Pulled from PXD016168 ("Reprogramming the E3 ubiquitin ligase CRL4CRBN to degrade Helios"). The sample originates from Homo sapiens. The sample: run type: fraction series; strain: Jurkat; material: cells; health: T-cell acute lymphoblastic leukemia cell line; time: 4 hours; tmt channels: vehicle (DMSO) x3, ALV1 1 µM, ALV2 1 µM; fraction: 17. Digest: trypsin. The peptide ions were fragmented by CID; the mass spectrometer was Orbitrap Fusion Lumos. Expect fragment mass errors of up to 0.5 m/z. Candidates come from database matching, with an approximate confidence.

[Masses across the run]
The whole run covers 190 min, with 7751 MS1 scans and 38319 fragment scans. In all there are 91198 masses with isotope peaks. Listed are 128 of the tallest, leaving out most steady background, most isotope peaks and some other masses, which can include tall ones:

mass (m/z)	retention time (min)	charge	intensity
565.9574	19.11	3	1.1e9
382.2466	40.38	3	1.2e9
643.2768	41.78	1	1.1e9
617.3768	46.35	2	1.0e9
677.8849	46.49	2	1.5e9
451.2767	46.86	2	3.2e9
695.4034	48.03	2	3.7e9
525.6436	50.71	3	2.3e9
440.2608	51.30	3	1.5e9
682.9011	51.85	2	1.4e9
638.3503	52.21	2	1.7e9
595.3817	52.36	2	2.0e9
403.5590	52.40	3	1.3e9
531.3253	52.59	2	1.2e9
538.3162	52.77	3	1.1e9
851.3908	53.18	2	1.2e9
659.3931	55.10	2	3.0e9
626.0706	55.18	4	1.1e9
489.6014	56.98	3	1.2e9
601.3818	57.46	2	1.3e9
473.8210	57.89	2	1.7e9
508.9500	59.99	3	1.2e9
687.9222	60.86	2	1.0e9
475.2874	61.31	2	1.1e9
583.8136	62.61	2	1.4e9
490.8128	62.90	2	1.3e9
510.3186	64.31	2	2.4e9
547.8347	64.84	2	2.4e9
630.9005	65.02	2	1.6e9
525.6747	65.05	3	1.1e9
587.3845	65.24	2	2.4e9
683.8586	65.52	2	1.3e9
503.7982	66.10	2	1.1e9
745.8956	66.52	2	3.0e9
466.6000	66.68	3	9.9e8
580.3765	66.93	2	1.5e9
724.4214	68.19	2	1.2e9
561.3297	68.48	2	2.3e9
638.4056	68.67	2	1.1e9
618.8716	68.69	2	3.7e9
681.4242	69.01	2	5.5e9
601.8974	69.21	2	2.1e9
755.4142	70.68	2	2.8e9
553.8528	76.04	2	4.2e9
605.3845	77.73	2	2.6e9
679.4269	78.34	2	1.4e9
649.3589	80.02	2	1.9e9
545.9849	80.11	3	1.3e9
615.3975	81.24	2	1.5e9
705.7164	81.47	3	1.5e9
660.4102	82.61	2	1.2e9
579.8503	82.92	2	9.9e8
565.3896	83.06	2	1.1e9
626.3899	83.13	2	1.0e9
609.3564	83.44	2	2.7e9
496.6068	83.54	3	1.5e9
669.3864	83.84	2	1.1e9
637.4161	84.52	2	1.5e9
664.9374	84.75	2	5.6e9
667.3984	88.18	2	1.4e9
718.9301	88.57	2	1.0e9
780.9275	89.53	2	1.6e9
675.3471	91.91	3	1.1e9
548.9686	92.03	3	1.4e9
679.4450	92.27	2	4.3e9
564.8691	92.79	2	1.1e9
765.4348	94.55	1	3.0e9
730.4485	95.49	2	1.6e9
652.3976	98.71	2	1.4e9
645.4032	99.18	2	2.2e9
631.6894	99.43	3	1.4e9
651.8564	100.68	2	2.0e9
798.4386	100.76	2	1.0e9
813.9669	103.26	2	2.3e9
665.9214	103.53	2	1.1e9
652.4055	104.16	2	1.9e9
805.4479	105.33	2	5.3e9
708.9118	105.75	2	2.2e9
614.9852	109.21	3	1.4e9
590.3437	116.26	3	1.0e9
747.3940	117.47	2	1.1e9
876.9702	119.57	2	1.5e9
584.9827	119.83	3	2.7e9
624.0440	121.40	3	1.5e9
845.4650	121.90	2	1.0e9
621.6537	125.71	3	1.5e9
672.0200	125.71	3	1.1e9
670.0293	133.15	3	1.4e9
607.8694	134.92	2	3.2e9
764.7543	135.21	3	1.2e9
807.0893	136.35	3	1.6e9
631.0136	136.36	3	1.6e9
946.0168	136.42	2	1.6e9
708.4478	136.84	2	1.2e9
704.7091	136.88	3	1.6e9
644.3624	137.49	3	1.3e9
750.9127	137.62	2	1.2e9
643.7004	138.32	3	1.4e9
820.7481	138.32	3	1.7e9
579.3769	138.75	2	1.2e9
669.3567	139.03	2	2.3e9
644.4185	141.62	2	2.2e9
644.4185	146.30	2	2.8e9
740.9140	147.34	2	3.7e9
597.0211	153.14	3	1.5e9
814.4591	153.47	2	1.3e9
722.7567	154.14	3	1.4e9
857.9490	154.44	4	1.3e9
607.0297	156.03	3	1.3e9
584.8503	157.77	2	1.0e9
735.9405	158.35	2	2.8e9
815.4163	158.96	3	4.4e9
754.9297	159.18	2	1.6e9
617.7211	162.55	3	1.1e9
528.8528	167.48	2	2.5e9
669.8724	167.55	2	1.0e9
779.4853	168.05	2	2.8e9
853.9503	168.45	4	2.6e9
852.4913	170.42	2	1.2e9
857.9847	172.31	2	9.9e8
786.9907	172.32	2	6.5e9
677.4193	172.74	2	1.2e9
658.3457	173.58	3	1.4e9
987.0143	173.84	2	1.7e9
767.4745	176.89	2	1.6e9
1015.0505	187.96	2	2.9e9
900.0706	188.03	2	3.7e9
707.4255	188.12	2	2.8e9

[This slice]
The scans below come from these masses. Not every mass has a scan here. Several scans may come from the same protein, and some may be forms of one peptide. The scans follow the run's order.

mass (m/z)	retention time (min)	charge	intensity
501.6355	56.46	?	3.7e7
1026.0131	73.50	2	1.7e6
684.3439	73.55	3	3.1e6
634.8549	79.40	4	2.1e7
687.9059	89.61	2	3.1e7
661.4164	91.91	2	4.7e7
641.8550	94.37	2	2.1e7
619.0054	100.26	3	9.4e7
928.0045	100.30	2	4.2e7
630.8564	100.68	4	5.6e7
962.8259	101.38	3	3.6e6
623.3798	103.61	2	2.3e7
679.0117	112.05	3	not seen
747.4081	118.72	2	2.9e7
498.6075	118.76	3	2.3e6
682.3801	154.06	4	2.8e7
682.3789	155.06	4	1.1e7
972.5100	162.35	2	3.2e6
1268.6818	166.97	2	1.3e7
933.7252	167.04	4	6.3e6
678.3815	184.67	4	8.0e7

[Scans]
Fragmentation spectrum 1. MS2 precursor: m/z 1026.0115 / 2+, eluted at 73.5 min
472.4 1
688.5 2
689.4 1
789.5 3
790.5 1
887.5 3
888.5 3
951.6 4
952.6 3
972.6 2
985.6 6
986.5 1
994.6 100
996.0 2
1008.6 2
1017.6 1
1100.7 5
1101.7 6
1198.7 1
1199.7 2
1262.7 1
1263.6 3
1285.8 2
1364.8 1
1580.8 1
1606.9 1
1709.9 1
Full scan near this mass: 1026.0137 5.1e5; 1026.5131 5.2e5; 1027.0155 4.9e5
Peak annotations: y9+ at 951.6; b2+ +[TMT6plex]-IE at 472.4; b4+ +SE at 688.5; b5+ +T at 789.5; b7+ +PV at 985.6; b8+ +D at 1100.7; b4+ iso1 at 689.4; b5+ iso1 at 790.5; b7+ iso1 at 986.5
Possible peptides:
1. [TMT6plex]-IESETPVDLASSM[Oxidation]PSSR | 0.90
Protein: AF4/FMR2 family member 4 (AFF4, Q9UHB7)

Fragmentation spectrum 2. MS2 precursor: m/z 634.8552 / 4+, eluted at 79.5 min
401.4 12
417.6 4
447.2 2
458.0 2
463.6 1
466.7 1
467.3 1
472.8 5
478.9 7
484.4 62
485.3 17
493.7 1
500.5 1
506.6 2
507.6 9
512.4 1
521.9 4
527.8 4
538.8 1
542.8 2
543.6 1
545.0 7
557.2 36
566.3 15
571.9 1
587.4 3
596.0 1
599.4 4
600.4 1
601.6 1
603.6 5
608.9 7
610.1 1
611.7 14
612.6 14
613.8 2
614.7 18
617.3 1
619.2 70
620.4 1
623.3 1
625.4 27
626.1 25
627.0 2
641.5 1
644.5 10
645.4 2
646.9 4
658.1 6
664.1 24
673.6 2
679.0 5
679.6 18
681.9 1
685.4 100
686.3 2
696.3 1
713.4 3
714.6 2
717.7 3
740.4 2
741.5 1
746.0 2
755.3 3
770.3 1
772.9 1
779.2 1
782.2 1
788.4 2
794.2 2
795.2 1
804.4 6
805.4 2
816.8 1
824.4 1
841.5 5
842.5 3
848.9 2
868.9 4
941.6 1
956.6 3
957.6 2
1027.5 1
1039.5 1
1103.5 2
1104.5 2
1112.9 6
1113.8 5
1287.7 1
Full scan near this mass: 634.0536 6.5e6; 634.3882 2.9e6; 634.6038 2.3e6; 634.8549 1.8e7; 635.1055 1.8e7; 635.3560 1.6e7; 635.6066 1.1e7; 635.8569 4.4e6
Peak annotations: y4+ at 484.4; y5+ +D at 599.4; y6+ +N at 713.4; y7+ +Q at 841.5; y8+ +D at 956.6; y11++ +PSM[Oxidation] at 644.5; b1+ +[TMT6plex]-K[TMT6plex] at 587.4; b3++ +VD at 401.4; b4++ +L at 458.0; b5++ +V at 507.6; b6+ +V at 1112.9; b6++ at 557.2; b7++ +H at 625.4; b11+++ at 566.3; b14+++ +QND at 685.4; y4+ iso1 at 485.3; y5+ iso1 at 600.4; y6+ iso1 at 714.6; y7+ iso1 at 842.5; y8+ iso1 at 957.6; b6+ iso1 at 1113.8
Possible peptides:
1. [TMT6plex]-K[TMT6plex]VDLVVHPSM[Oxidation]DQNDPLVR | 0.99
Protein: General transcription factor 3C polypeptide 1 (GTF3C1, Q12789)

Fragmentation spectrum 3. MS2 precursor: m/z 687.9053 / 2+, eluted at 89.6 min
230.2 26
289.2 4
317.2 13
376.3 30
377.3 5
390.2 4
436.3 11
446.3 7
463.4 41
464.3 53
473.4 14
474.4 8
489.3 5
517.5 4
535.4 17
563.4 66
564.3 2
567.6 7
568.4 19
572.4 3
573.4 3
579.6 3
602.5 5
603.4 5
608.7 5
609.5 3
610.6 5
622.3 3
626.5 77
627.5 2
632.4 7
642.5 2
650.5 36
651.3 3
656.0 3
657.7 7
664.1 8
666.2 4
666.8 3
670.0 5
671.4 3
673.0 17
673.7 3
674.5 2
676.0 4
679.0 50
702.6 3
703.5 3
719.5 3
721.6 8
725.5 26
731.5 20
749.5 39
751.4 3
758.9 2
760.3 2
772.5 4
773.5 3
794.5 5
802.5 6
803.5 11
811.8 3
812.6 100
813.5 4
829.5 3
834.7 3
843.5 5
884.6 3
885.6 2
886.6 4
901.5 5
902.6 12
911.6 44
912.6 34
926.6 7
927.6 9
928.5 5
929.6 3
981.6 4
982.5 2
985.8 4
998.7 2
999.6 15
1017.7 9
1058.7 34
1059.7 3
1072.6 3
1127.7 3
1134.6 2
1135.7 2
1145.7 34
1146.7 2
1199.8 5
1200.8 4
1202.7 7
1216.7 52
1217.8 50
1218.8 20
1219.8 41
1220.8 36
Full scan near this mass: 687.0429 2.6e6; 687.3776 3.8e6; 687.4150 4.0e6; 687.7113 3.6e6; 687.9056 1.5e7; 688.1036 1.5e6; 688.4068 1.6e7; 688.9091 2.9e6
Peak annotations: y1+ +K[TMT6plex] at 376.3; y2+ +S at 463.4; y3+ +Y at 626.5; y4+ +V at 725.5; y5+ +S at 812.6; y6+ +V at 911.6; y7+ +F at 1058.7; b1+ +[TMT6plex]-S at 317.2; b2+ +F at 464.3; b3+ +V at 563.4; b4+ +S at 650.5; b5+ +V at 749.5; b7+ +YS at 999.6; y5-H2O+ at 794.5; b4-H2O+ at 632.4; b5-H2O+ at 731.5; b7-H2O+ at 981.6; a1+ at 289.2; a2+ at 436.3; a3+ at 535.4; a5+ at 721.6; a6+ at 884.6; p-H2O++ at 679.0; y1+ iso1 at 377.3; b3+ iso1 at 564.3; y3+ iso1 at 627.5; b4+ iso1 at 651.3; y5+ iso1 at 813.5; b7-H2O+ iso1 at 982.5; y7+ iso1 at 1059.7
Possible peptides:
1. [TMT6plex]-SFVSVYSK[TMT6plex] | 0.99
Protein: Pre-mRNA-processing-splicing factor 8 (PRPF8, Q6P2Q9)

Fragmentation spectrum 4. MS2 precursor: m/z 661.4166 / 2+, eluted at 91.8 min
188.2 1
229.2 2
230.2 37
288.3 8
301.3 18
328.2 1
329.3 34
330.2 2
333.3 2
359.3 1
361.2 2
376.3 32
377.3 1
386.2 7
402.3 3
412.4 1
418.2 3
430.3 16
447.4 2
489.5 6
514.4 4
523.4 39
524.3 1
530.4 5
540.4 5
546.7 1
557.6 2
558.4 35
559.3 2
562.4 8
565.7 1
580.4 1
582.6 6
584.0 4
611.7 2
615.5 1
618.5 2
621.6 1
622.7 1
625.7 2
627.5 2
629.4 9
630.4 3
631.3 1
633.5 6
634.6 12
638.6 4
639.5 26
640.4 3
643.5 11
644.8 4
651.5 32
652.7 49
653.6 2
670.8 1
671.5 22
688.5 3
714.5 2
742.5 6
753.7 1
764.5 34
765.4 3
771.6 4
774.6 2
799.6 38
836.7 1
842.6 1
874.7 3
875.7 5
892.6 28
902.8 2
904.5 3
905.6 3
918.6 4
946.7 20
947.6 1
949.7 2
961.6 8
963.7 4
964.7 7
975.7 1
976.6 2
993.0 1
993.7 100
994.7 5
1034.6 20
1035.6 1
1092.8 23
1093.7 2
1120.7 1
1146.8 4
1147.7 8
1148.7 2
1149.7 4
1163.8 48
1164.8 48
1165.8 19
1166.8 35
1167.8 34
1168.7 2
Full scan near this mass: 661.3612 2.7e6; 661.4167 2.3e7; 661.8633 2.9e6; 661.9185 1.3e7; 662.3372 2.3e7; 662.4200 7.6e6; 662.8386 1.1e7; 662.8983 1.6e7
Peak annotations: y1+ +K[TMT6plex] at 376.3; y2+ +F at 523.4; y3+ +Q at 651.5; y4+ +L at 764.5; y5+ +Q at 892.6; y6+ +T at 993.7; b1+ +[TMT6plex]-V at 329.3; b2+ +T at 430.3; b3+ +Q at 558.4; b4+ +L at 671.5; b5+ +Q at 799.6; b6+ +F at 946.7; y3-H2O+ at 633.5; y5-NH3+ at 875.7; b3-H2O+ at 540.4; a1+ at 301.3; a2+ at 402.3; a3+ at 530.4; a4+ at 643.5; a5+ at 771.6; a6+ at 918.6; p-H2O++ at 652.7; y1+ iso1 at 377.3; y2+ iso1 at 524.3; b3+ iso1 at 559.3; y4+ iso1 at 765.4; b6+ iso1 at 947.6; y6+ iso1 at 994.7
Possible peptides:
1. [TMT6plex]-VTQLQFK[TMT6plex] | 0.99
Protein: RILP-like protein 2 (RILPL2, Q969X0)

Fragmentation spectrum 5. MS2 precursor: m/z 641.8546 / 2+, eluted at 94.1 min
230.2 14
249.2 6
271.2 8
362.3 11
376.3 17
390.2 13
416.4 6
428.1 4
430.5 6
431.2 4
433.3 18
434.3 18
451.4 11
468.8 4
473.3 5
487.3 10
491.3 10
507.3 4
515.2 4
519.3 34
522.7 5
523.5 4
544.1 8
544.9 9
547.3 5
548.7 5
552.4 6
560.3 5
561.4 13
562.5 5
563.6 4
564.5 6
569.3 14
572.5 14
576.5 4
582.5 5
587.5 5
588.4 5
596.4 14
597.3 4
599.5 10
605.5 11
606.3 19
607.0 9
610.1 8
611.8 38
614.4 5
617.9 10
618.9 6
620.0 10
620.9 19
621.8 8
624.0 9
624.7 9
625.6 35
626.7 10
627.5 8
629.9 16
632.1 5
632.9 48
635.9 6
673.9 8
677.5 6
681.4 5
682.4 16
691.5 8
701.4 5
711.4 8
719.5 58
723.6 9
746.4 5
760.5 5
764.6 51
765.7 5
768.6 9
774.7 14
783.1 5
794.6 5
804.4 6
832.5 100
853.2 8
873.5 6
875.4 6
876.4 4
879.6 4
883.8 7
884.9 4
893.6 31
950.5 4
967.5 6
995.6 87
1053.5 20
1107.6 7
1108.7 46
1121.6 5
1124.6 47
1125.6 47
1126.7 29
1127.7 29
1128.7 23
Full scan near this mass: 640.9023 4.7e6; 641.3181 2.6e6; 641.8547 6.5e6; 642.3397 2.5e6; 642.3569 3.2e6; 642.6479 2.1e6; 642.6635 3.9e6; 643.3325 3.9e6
Peak annotations: y3+ +YLR at 451.4; y4+ +L at 564.5; y5+ +L at 677.5; y6+ +S at 764.6; y7+ +E at 893.6; b1+ +[TMT6plex]-C[Carbamidomethyl] at 390.2; b2+ +E at 519.3; b3+ +S at 606.3; b4+ +L at 719.5; b5+ +L at 832.5; b6+ +Y at 995.6; b7+ +L at 1108.7; y3-H2O+ at 433.3; b3-H2O+ at 588.4; b4-H2O+ at 701.4; a1+ at 362.3; a2+ at 491.3; p-H2O++ at 632.9; y6+ iso1 at 765.7
Possible peptides:
1. [TMT6plex]-C[Carbamidomethyl]ESLLYLR | 0.99
Protein: AF4/FMR2 family member 4 (AFF4, Q9UHB7)

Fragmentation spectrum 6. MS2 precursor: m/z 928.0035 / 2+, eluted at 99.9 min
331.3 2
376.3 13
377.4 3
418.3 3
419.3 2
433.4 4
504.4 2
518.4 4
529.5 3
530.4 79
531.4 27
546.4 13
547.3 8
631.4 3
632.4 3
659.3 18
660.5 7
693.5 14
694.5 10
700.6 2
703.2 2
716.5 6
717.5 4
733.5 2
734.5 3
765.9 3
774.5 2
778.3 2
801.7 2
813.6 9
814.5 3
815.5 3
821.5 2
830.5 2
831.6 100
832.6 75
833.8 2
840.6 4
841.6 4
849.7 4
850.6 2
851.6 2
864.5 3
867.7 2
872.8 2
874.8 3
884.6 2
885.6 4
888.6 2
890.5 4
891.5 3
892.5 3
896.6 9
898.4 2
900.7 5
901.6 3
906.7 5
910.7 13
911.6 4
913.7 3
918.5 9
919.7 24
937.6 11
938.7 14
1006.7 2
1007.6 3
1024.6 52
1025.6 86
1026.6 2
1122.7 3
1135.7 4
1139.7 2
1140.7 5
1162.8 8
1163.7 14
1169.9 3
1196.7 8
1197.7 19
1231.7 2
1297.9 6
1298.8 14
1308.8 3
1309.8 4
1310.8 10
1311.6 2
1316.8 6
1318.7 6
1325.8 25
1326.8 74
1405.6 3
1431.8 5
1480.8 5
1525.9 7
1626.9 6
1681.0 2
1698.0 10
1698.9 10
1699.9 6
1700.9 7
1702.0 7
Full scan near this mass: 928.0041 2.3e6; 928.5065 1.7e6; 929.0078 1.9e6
Peak annotations: y1+ +K[TMT6plex] at 376.3; y2+ +G at 433.4; y3+ +P at 530.4; y4+ +Y at 693.5; y5+ +F at 840.6; y6+ +P at 937.6; y7+ +S at 1024.6; y8+ +D at 1139.7; y9+ +G at 1196.7; y10+ +L at 1309.8; b1+ +[TMT6plex]-T at 331.3; b2+ +S at 418.3; b3+ +Q at 546.4; b4+ +L at 659.3; b5+ +G at 716.5; b6+ +D at 831.6; b7+ +S at 918.5; b9+ +PF at 1162.8; b10+ +Y at 1325.8; y7-H2O+ at 1006.7; y7-NH3+ at 1007.6; y8-NH3+ at 1122.7; b3-NH3+ at 529.5; b6-H2O+ at 813.6; b10-NH3+ at 1308.8; a3+ at 518.4; a4+ at 631.4; y1+ iso1 at 377.4; y3+ iso1 at 531.4; b4+ iso1 at 660.5
Possible peptides:
1. [TMT6plex]-TSQLGDSPFYPGK[TMT6plex] | 0.99
Protein: Nuclear pore complex protein Nup153 (NUP153, P49790)

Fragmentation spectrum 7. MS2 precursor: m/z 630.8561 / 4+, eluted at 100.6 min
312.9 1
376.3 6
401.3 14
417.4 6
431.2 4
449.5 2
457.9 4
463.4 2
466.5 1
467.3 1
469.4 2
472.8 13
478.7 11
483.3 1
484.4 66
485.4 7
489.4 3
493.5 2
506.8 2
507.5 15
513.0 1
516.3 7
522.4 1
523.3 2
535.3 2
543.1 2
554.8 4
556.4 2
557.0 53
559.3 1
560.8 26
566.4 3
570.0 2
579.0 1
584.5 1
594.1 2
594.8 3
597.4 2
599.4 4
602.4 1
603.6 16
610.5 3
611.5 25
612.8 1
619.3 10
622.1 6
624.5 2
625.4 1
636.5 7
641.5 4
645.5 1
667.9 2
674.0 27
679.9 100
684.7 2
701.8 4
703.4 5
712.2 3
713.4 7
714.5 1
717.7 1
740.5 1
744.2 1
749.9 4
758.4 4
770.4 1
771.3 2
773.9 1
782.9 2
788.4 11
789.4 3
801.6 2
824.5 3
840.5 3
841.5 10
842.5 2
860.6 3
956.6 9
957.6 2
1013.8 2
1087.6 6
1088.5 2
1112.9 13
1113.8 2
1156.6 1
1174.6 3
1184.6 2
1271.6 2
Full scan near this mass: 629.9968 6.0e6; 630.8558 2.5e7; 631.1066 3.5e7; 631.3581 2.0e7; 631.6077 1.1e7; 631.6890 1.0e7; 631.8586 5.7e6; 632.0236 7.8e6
Relative to scan 2, this peptide measures about 16.00 Da lighter. The peaks in common include that scan's b5++, b6+, b6++, y4+, y5+, y6+, y7+ and y8+. Shifted by that mass, divided by the ion's charge: scan 2's b11+++ to 560.8, b14+++ to 679.9, y11++ to 636.5.
Peak annotations: y4+ at 484.4; y5+ +D at 599.4; y6+ +N at 713.4; y7+ +Q at 841.5; y8+ +D at 956.6; y9+ +M at 1087.6; y10+ +S at 1174.6; y11+ +P at 1271.6; y11++ at 636.5; y15++ at 860.6; b3+ +[TMT6plex]-K[TMT6plex]VD at 801.6; b3++ at 401.3; b4++ +L at 457.9; b5++ +V at 507.5; b6+ +V at 1112.9; b6++ at 557.0; b8++ +HP at 674.0; b11++ +SMD at 840.5; b11+++ at 560.8; b12+++ +Q at 603.6; b14+++ +ND at 679.9; y7-NH3+ at 824.5; b9+++ or y8++ at 478.7; y4+ iso1 at 485.4; y6+ iso1 at 714.5; y7+ iso1 at 842.5; y8+ iso1 at 957.6; y9+ iso1 at 1088.5; b6+ iso1 at 1113.8
Possible peptides:
1. [TMT6plex]-K[TMT6plex]VDLVVHPSMDQNDPLVR | 0.99
Protein: General transcription factor 3C polypeptide 1 (GTF3C1, Q12789)

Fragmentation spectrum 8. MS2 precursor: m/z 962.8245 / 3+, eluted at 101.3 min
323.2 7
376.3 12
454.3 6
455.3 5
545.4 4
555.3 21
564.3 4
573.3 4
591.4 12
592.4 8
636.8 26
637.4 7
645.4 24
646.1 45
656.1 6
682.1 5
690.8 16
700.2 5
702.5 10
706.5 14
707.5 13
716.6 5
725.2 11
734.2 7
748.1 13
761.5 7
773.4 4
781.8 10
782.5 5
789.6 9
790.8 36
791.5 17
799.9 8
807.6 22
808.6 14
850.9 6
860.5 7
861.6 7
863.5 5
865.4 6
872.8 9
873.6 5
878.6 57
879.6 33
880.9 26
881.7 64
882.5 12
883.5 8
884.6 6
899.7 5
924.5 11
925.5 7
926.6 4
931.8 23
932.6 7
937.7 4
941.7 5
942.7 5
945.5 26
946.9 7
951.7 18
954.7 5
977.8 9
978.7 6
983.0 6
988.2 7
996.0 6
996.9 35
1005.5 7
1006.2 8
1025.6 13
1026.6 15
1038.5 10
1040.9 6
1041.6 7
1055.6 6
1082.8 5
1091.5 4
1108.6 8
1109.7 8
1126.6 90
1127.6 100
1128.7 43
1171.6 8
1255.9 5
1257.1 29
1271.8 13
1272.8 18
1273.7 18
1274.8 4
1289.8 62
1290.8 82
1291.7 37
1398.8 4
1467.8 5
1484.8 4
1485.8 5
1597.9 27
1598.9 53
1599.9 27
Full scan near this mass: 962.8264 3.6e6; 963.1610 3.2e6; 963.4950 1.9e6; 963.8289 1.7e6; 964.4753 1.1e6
Peak annotations: y1+ +K[TMT6plex] at 376.3; y3+ +NT at 591.4; y4+ +N[Deamidated] at 706.5; y5+ +T at 807.6; y6+ +A at 878.6; y7+ +V at 977.8; y10+ +PNT at 1289.8; y10++ at 645.4; y15++ at 880.9; y16++ +T at 931.8; y20++ at 1171.6; b3+ +[TMT6plex]-ESV at 545.4; b5+ +TD at 761.5; b6+ +Y at 924.5; b7+ +T at 1025.6; b8+ +T at 1126.6; b12+ at 1484.8; b13+ +L at 1597.9; y6-H2O+ at 860.5; y6-NH3+ at 861.6; y10-H2O+ at 1271.8; y10-NH3+ at 1272.8; b8-H2O+ at 1108.6; b13-H2O++ at 790.8; y5+ iso1 at 808.6; y6+ iso1 at 879.6; b6+ iso1 at 925.5; y7+ iso1 at 978.7; y10-NH3+ iso1 at 1273.7
Possible peptides:
1. [TMT6plex]-ESVTDYTTPSSSLPNTVATN[Deamidated]NTK[TMT6plex] | 0.85
2. [TMT6plex]-ESVTDYTTPSSSLPNTVATNN[Deamidated]TK[TMT6plex] | 0.10
Positional isomers that this scan does not fully resolve.
Protein: Protein PRRC2C (PRRC2C, Q9Y520)

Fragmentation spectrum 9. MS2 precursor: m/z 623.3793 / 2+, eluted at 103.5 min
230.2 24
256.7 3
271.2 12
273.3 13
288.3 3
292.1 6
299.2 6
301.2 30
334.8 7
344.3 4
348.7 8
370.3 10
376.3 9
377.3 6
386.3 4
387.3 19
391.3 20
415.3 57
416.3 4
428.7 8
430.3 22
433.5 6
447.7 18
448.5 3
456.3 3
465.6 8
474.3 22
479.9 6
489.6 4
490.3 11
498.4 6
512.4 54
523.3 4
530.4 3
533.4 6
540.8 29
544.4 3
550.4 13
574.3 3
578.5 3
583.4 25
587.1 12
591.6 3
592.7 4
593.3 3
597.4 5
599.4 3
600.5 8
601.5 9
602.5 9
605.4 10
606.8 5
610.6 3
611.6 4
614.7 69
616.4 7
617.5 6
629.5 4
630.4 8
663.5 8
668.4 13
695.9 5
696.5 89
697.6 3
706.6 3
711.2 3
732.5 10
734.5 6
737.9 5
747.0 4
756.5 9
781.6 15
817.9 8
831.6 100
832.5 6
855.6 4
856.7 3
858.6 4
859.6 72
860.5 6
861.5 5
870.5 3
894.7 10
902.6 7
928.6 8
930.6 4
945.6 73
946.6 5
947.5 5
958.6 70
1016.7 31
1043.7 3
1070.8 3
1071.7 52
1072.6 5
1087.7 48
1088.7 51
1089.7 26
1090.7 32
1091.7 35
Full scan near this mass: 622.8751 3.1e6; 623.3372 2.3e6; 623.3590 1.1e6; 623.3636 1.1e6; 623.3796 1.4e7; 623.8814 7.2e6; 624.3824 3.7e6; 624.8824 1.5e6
Peak annotations: y2+ +LR at 288.3; y4+ +YV at 550.4; y5+ +L at 663.5; y6+ +A at 734.5; y7+ +P at 831.6; y8+ +N at 945.6; b1+ +[TMT6plex]-A at 301.2; b2+ +N at 415.3; b3+ +P at 512.4; b4+ +A at 583.4; b5+ +L at 696.5; b6+ +Y at 859.6; b7+ +V at 958.6; b8+ +L at 1071.7; y2-NH3+ at 271.2; y3-NH3+ at 370.3; y4-NH3+ at 533.4; y8-NH3+ at 928.6; a1+ at 273.3; a7+ at 930.6; a8+ at 1043.7; y3+ or a2+ at 387.3; p-H2O++ at 614.7; b5+ iso1 at 697.6; y7+ iso1 at 832.5; b6+ iso1 at 860.5; y8+ iso1 at 946.6; b8+ iso1 at 1072.6
Possible peptides:
1. [TMT6plex]-ANPALYVLR | 0.99
Protein: Pre-mRNA-processing-splicing factor 8 (PRPF8, Q6P2Q9)

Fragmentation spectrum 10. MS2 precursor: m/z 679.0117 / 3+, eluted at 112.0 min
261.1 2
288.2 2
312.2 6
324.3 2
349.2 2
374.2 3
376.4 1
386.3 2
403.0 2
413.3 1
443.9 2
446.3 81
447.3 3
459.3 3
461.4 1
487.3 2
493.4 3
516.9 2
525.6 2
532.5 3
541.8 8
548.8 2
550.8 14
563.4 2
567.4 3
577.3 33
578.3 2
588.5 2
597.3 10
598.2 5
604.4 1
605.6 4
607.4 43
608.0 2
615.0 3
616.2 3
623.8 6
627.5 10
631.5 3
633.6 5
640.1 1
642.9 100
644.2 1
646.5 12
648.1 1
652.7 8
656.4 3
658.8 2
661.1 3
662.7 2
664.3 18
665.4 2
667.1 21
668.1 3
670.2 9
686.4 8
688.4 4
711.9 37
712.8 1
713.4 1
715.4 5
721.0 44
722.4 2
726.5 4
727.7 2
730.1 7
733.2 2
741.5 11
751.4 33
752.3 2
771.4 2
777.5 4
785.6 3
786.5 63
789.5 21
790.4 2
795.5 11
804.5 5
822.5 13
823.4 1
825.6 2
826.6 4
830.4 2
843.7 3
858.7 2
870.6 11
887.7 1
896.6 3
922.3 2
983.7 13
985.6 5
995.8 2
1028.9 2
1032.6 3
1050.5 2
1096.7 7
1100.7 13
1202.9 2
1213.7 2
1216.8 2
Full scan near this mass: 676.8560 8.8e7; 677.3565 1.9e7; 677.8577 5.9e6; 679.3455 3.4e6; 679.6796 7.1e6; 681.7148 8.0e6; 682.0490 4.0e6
Against scan 1, the neutral mass is about 16.00 Da lighter. Shared peaks include scan 1's b4+, b5+, b7+ and b8+.
Peak annotations: y4+ at 446.3; y5+ +M at 577.3; y6+ +S at 664.3; y7+ +S at 751.4; y8+ +A at 822.5; y10+ +DL at 1050.5; y12++ +PV at 623.8; b4+ at 688.4; b5+ +T at 789.5; b7+ +PV at 985.6; b8+ +D at 1100.7; b8++ at 550.8; b9++ +L at 607.4; b10++ +A at 642.9; b11++ +S at 686.4; b13++ +SM at 795.5; y8-H2O+ at 804.5; y10-H2O+ at 1032.6; b5-H2O+ at 771.4; b12-H2O++ at 721.0; b13-H2O++ at 786.5; y4+ iso1 at 447.3; y5+ iso1 at 578.3; y7+ iso1 at 752.3; b5+ iso1 at 790.4; y8+ iso1 at 823.4
Possible peptides:
1. [TMT6plex]-IESETPVDLASSMPSSR | 0.99
Protein: AF4/FMR2 family member 4 (AFF4, Q9UHB7)

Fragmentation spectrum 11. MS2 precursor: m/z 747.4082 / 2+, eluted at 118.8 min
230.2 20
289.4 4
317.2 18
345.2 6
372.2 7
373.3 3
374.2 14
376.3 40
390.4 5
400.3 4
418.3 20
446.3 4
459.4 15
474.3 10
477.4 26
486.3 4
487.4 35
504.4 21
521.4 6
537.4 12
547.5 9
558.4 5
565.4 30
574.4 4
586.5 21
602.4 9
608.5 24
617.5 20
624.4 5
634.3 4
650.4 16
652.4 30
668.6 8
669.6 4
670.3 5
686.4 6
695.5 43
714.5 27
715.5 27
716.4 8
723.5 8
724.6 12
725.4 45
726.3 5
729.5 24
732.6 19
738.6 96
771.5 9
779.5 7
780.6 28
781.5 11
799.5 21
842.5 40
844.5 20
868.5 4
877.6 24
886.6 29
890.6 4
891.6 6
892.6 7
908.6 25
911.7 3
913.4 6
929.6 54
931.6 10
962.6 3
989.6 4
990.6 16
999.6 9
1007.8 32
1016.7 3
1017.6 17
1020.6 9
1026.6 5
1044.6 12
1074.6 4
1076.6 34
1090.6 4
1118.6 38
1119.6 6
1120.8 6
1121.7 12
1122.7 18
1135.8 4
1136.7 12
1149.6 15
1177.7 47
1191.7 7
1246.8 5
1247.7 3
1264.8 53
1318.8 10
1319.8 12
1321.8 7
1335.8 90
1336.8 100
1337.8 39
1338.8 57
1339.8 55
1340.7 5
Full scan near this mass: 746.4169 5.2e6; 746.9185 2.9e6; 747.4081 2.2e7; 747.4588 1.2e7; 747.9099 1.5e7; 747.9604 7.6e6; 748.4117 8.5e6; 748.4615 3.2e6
Peak annotations: y1+ +K[TMT6plex] at 376.3; y2+ +T at 477.4; y3+ +M at 608.5; y4+ +S at 695.5; y5+ +F at 842.5; y6+ +S at 929.6; y7+ +F at 1076.6; y8+ +T at 1177.7; b1+ +[TMT6plex]-S at 317.2; b2+ +T at 418.3; b3+ +F at 565.4; b4+ +S at 652.4; b5+ +F at 799.5; b6+ +S at 886.6; b7+ +M at 1017.6; b8+ +T at 1118.6; y2-H2O+ at 459.4; y6-H2O+ at 911.7; b2-H2O+ at 400.3; b3-H2O+ at 547.5; b4-H2O+ at 634.3; b6-H2O+ at 868.5; b7-H2O+ at 999.6; a1+ at 289.4; a2+ at 390.4; a3+ at 537.4; a4+ at 624.4; a5+ at 771.5; a7+ at 989.6; a8+ at 1090.6; p-H2O++ at 738.6; b8+ iso1 at 1119.6
Possible peptides:
1. [TMT6plex]-STFSFSMTK[TMT6plex] | 0.99
Protein: Nuclear pore complex protein Nup153 (NUP153, P49790)

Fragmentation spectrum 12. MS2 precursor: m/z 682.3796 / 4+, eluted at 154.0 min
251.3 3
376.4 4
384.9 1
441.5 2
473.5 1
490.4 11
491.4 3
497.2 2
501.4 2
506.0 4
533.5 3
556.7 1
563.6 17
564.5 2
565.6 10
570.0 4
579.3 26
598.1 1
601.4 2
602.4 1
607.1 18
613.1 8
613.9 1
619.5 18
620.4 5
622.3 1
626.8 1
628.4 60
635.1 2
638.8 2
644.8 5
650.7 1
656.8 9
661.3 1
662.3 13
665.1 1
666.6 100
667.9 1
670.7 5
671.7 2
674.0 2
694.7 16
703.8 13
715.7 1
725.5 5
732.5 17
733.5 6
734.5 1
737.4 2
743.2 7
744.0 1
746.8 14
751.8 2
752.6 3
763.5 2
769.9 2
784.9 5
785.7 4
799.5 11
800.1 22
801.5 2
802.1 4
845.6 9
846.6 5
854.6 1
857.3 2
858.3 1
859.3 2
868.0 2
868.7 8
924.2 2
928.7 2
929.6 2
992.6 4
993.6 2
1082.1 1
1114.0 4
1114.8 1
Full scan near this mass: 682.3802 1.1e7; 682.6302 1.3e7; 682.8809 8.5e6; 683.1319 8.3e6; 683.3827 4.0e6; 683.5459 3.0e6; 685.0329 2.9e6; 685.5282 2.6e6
Peak annotations: y1+ +K[TMT6plex] at 376.4; y2+ +N at 490.4; y3+ +E at 619.5; y4+ +L at 732.5; y5+ +I at 845.6; y7++ +HM[Oxidation] at 565.6; y9++ +PI at 670.7; y11++ +VY at 801.5; y17++ at 1114.0; b2+ +[TMT6plex]-RD at 501.4; b2++ at 251.3; b7++ at 506.0; b8++ +D at 563.6; b10++ +VY at 694.7; b12++ +PI at 799.5; b13++ +H at 868.0; b13+++ at 579.3; b14+++ +M[Oxidation] at 628.4; b16+++ +IL at 703.8; b17+++ +E at 746.8; y2+ iso1 at 491.4; y3+ iso1 at 620.4; y4+ iso1 at 733.5; y5+ iso1 at 846.6
Possible peptides:
1. [TMT6plex]-RDPVALEDVYPIHM[Oxidation]ILENK[TMT6plex] | 0.99
Protein: General transcription factor 3C polypeptide 1 (GTF3C1, Q12789)

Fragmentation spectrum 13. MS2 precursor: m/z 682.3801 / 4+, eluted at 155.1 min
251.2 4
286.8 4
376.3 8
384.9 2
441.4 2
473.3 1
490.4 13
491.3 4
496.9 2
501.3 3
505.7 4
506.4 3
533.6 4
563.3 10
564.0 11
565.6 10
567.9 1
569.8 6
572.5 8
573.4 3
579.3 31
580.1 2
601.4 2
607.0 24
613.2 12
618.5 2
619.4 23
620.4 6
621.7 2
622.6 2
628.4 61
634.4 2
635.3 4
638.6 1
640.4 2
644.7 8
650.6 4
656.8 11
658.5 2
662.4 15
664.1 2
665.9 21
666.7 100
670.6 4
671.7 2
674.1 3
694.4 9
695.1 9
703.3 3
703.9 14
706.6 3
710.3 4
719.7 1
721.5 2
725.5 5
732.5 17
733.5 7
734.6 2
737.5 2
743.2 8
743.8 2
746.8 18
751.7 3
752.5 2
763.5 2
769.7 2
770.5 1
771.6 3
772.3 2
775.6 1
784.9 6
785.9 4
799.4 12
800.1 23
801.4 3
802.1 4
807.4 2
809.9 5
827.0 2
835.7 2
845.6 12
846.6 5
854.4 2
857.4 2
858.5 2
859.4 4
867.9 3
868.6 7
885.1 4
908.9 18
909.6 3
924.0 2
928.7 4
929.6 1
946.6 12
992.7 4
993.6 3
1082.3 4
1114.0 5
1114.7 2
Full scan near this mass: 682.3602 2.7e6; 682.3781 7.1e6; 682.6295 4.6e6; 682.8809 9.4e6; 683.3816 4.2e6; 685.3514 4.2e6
Same precursor as scan 12. Shared peaks include that scan's b17+++, y1+, y2+, y3+, y4+, y5+, y7++ and y9++.
Peak annotations: y1+ +K[TMT6plex] at 376.3; y2+ +N at 490.4; y3+ +E at 619.4; y4+ +L at 732.5; y5+ +I at 845.6; y7++ +HM[Oxidation] at 565.6; y9++ +PI at 670.6; b2+ +[TMT6plex]-RD at 501.3; b8++ at 563.3; b9++ +V at 613.2; b10++ +Y at 694.4; b12++ +PI at 799.4; b13+++ +H at 579.3; b14+++ +M[Oxidation] at 628.4; b15+++ +I at 665.9; b17+++ +LE at 746.8; y3-H2O+ at 601.4; y2+ iso1 at 491.3; y3+ iso1 at 620.4; y4+ iso1 at 733.5; y5+ iso1 at 846.6
Possible peptides:
1. [TMT6plex]-RDPVALEDVYPIHM[Oxidation]ILENK[TMT6plex] | 0.99
Protein: General transcription factor 3C polypeptide 1 (GTF3C1, Q12789)

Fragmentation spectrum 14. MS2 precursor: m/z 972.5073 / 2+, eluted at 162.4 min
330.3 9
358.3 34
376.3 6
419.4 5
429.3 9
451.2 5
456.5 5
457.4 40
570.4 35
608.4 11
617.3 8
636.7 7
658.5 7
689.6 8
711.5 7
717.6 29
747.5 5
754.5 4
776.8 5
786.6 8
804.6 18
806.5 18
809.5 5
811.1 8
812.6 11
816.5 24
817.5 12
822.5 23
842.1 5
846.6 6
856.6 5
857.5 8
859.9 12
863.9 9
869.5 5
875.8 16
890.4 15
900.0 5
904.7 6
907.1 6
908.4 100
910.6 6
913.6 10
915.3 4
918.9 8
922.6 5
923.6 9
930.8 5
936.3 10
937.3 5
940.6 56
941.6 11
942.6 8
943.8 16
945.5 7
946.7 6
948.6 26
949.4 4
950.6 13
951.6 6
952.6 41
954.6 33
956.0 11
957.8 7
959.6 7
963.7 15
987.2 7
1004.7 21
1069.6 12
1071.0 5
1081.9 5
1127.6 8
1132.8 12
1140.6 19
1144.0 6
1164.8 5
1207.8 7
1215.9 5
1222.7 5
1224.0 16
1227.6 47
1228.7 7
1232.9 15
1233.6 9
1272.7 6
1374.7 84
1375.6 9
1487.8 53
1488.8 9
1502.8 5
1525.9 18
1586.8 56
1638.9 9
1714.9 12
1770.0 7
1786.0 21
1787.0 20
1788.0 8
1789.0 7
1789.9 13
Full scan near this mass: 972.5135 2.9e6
Peak annotations: y3+ +LMR at 419.4; y5+ +YE at 711.5; y6+ +T at 812.6; y7+ +Q at 940.6; y8+ +E at 1069.6; y9+ +A at 1140.6; y10+ +S at 1227.6; y11+ +F at 1374.7; y12+ +I at 1487.8; y13+ +V at 1586.8; b1+ +[TMT6plex]-Q at 358.3; b2+ +V at 457.4; b3+ +I at 570.4; b4+ +F at 717.6; b5+ +S at 804.6; b7+ +AE at 1004.7; b8+ +Q at 1132.8; b9+ +T at 1233.6; b11+ +YE at 1525.9; b12+ +L at 1638.9; b13+ +M at 1770.0; y7-H2O+ at 922.6; y7-NH3+ at 923.6; b5-H2O+ at 786.6; b6-H2O+ at 857.5; a1+ at 330.3; a2+ at 429.3; a4+ at 689.6; p-H2O++ at 963.7; y7+ iso1 at 941.6; y10+ iso1 at 1228.7; y11+ iso1 at 1375.6; y12+ iso1 at 1488.8
Possible peptides:
1. [TMT6plex]-QVIFSAEQTYELMR | 0.99
Protein: Nuclear pore complex protein Nup85 (NUP85, Q9BW27)

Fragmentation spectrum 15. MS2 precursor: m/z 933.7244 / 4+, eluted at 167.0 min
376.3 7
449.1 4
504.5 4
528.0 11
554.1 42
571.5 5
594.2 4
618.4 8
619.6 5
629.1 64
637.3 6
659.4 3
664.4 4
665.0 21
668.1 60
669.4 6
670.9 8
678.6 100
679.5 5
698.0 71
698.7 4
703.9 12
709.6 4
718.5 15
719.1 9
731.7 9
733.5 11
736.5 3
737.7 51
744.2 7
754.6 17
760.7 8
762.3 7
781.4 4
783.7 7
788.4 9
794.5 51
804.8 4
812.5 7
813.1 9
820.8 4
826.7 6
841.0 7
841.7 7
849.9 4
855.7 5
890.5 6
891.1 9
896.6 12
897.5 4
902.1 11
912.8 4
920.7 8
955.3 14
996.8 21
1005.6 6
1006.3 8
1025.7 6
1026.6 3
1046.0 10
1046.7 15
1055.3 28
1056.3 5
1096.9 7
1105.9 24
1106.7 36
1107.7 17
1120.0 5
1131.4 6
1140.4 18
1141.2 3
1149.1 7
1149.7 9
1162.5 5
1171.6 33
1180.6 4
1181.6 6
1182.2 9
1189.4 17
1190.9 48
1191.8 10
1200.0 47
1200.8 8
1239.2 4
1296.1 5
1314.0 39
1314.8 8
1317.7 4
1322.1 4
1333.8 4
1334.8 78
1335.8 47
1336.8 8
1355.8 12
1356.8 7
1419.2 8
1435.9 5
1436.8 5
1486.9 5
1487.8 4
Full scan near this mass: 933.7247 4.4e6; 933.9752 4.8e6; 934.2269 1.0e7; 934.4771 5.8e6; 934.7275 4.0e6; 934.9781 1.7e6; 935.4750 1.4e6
Peak annotations: y1+ +K[TMT6plex] at 376.3; y2+ +Q at 504.5; y3+ +N at 618.4; y4+ +D at 733.5; y5+ +Y at 896.6; y7+ +PL at 1106.7; y7++ at 554.1; y9+ +PM at 1334.8; y9++ at 668.1; y10++ +T at 718.5; y19++ at 1189.4; b7++ at 528.0; b9++ +SD at 629.1; b10+ +V at 1355.8; b10++ at 678.6; b14++ at 890.5; b15++ +E at 955.3; b16++ +T at 1005.6; b17++ +V at 1055.3; b18++ +T at 1105.9; b19++ +S at 1149.1; b20++ +T at 1200.0; b22++ +PM at 1314.0; b24++ +PL at 1419.2; y9-NH3+ at 1317.7; b16-H2O++ at 996.8; b17-H2O++ at 1046.0; y5+ iso1 at 897.5; y7+ iso1 at 1107.7; y9+ iso1 at 1335.8; b10+ iso1 at 1356.8
Possible peptides:
1. [TMT6plex]-QHESTIESDVPIDVETVTSTPMPLYDNQK[TMT6plex] | 0.98
Protein: KAT8 regulatory NSL complex subunit 3 (KANSL3, Q9P2N6)

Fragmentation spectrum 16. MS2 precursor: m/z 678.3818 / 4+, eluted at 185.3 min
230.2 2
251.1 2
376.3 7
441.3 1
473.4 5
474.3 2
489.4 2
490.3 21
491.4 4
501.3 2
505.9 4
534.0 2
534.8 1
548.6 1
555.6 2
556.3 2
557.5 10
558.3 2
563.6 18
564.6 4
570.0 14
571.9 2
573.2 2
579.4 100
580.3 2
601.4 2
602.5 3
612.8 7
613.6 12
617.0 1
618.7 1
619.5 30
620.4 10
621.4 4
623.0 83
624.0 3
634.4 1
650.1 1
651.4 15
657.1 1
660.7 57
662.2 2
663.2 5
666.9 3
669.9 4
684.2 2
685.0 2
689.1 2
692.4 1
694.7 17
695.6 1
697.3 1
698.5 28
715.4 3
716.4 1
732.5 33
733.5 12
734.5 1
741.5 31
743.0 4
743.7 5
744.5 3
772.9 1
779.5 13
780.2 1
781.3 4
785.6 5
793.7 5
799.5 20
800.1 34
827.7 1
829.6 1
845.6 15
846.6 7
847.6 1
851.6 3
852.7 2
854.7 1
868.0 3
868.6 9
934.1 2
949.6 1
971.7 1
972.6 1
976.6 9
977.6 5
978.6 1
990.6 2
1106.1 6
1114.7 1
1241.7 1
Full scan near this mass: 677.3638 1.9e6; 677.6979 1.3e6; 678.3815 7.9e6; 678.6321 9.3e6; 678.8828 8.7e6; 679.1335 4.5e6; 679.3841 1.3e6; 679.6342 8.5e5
Against scan 12, the neutral mass is about 15.99 Da lighter. The peaks in common include scan 12's b12++, b13++, b13+++, y1+, y2+, y3+, y4+ and y5+. Shifted by that mass, divided by the ion's charge: scan 12's b14+++ to 623.0, b16+++ to 698.5, b17+++ to 741.5, y7++ to 557.5, y11++ to 793.7.
Peak annotations: y1+ +K[TMT6plex] at 376.3; y2+ +N at 490.3; y3+ +E at 619.5; y4+ +L at 732.5; y5+ +I at 845.6; y6+ +M at 976.6; y7++ +H at 557.5; y11++ at 793.7; b2+ +[TMT6plex]-RD at 501.3; b7++ at 505.9; b8++ +D at 563.6; b10++ +VY at 694.7; b11++ +P at 743.0; b12++ +I at 799.5; b13++ +H at 868.0; b13+++ at 579.4; b14+++ +M at 623.0; b15+++ +I at 660.7; b16+++ +L at 698.5; b17+++ +E at 741.5; b18+++ +N at 779.5; y3-H2O+ at 601.4; y3-NH3+ at 602.5; y4-NH3+ at 715.4; y2+ iso1 at 491.4; y3+ iso1 at 620.4; y4-NH3+ iso1 at 716.4; y4+ iso1 at 733.5; y5+ iso1 at 846.6; y6+ iso1 at 977.6
Possible peptides:
1. [TMT6plex]-RDPVALEDVYPIHMILENK[TMT6plex] | 0.99
Protein: General transcription factor 3C polypeptide 1 (GTF3C1, Q12789)

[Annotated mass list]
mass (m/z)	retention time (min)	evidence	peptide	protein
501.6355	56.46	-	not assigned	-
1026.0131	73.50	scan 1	[TMT6plex]-IESETPVDLASSM[Oxidation]PSSR	AFF4
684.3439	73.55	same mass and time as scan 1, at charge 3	[TMT6plex]-IESETPVDLASSM[Oxidation]PSSR	AFF4
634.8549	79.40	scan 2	[TMT6plex]-K[TMT6plex]VDLVVHPSM[Oxidation]DQNDPLVR	GTF3C1
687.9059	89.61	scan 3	[TMT6plex]-SFVSVYSK[TMT6plex]	PRPF8
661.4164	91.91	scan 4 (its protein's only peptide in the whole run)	[TMT6plex]-VTQLQFK[TMT6plex]	RILPL2 (rests on one peptide)
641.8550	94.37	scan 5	[TMT6plex]-C[Carbamidomethyl]ESLLYLR	AFF4
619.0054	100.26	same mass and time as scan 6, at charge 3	[TMT6plex]-TSQLGDSPFYPGK[TMT6plex]	NUP153
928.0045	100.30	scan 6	[TMT6plex]-TSQLGDSPFYPGK[TMT6plex]	NUP153
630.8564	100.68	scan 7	[TMT6plex]-K[TMT6plex]VDLVVHPSMDQNDPLVR	GTF3C1
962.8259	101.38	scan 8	[TMT6plex]-ESVTDYTTPSSSLPNTVATN[Deamidated]NTK[TMT6plex] (site uncertain)	PRRC2C
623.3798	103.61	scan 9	[TMT6plex]-ANPALYVLR	PRPF8
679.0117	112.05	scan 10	[TMT6plex]-IESETPVDLASSMPSSR	AFF4
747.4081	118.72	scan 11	[TMT6plex]-STFSFSMTK[TMT6plex]	NUP153
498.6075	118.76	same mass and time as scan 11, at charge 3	[TMT6plex]-STFSFSMTK[TMT6plex]	NUP153
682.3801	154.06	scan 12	[TMT6plex]-RDPVALEDVYPIHM[Oxidation]ILENK[TMT6plex]	GTF3C1
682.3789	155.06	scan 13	[TMT6plex]-RDPVALEDVYPIHM[Oxidation]ILENK[TMT6plex]	GTF3C1
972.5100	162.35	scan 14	[TMT6plex]-QVIFSAEQTYELMR	NUP85
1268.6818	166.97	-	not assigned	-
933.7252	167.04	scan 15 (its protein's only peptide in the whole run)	[TMT6plex]-QHESTIESDVPIDVETVTSTPMPLYDNQK[TMT6plex]	KANSL3 (rests on one peptide)
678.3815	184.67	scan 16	[TMT6plex]-RDPVALEDVYPIHMILENK[TMT6plex]	GTF3C1

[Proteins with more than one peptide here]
- Scans 1, 5 and 10: 2 peptides of AF4/FMR2 family member 4 (AFF4, Q9UHB7). These scans cover residues 584-600 and 1005-1012 of its 1163 residues.
- Scans 2, 7, 12, 13 and 16: 2 peptides of General transcription factor 3C polypeptide 1 (GTF3C1, Q12789). These scans cover residues 89-107 and 687-704 of its 2109 residues.
- Scans 3 and 9: 2 peptides of Pre-mRNA-processing-splicing factor 8 (PRPF8, Q6P2Q9). These scans cover residues 1173-1180 and 1736-1744 of its 2335 residues.
- Scans 6 and 11: 2 peptides of Nuclear pore complex protein Nup153 (NUP153, P49790). These scans cover residues 251-263 and 1149-1157 of its 1475 residues.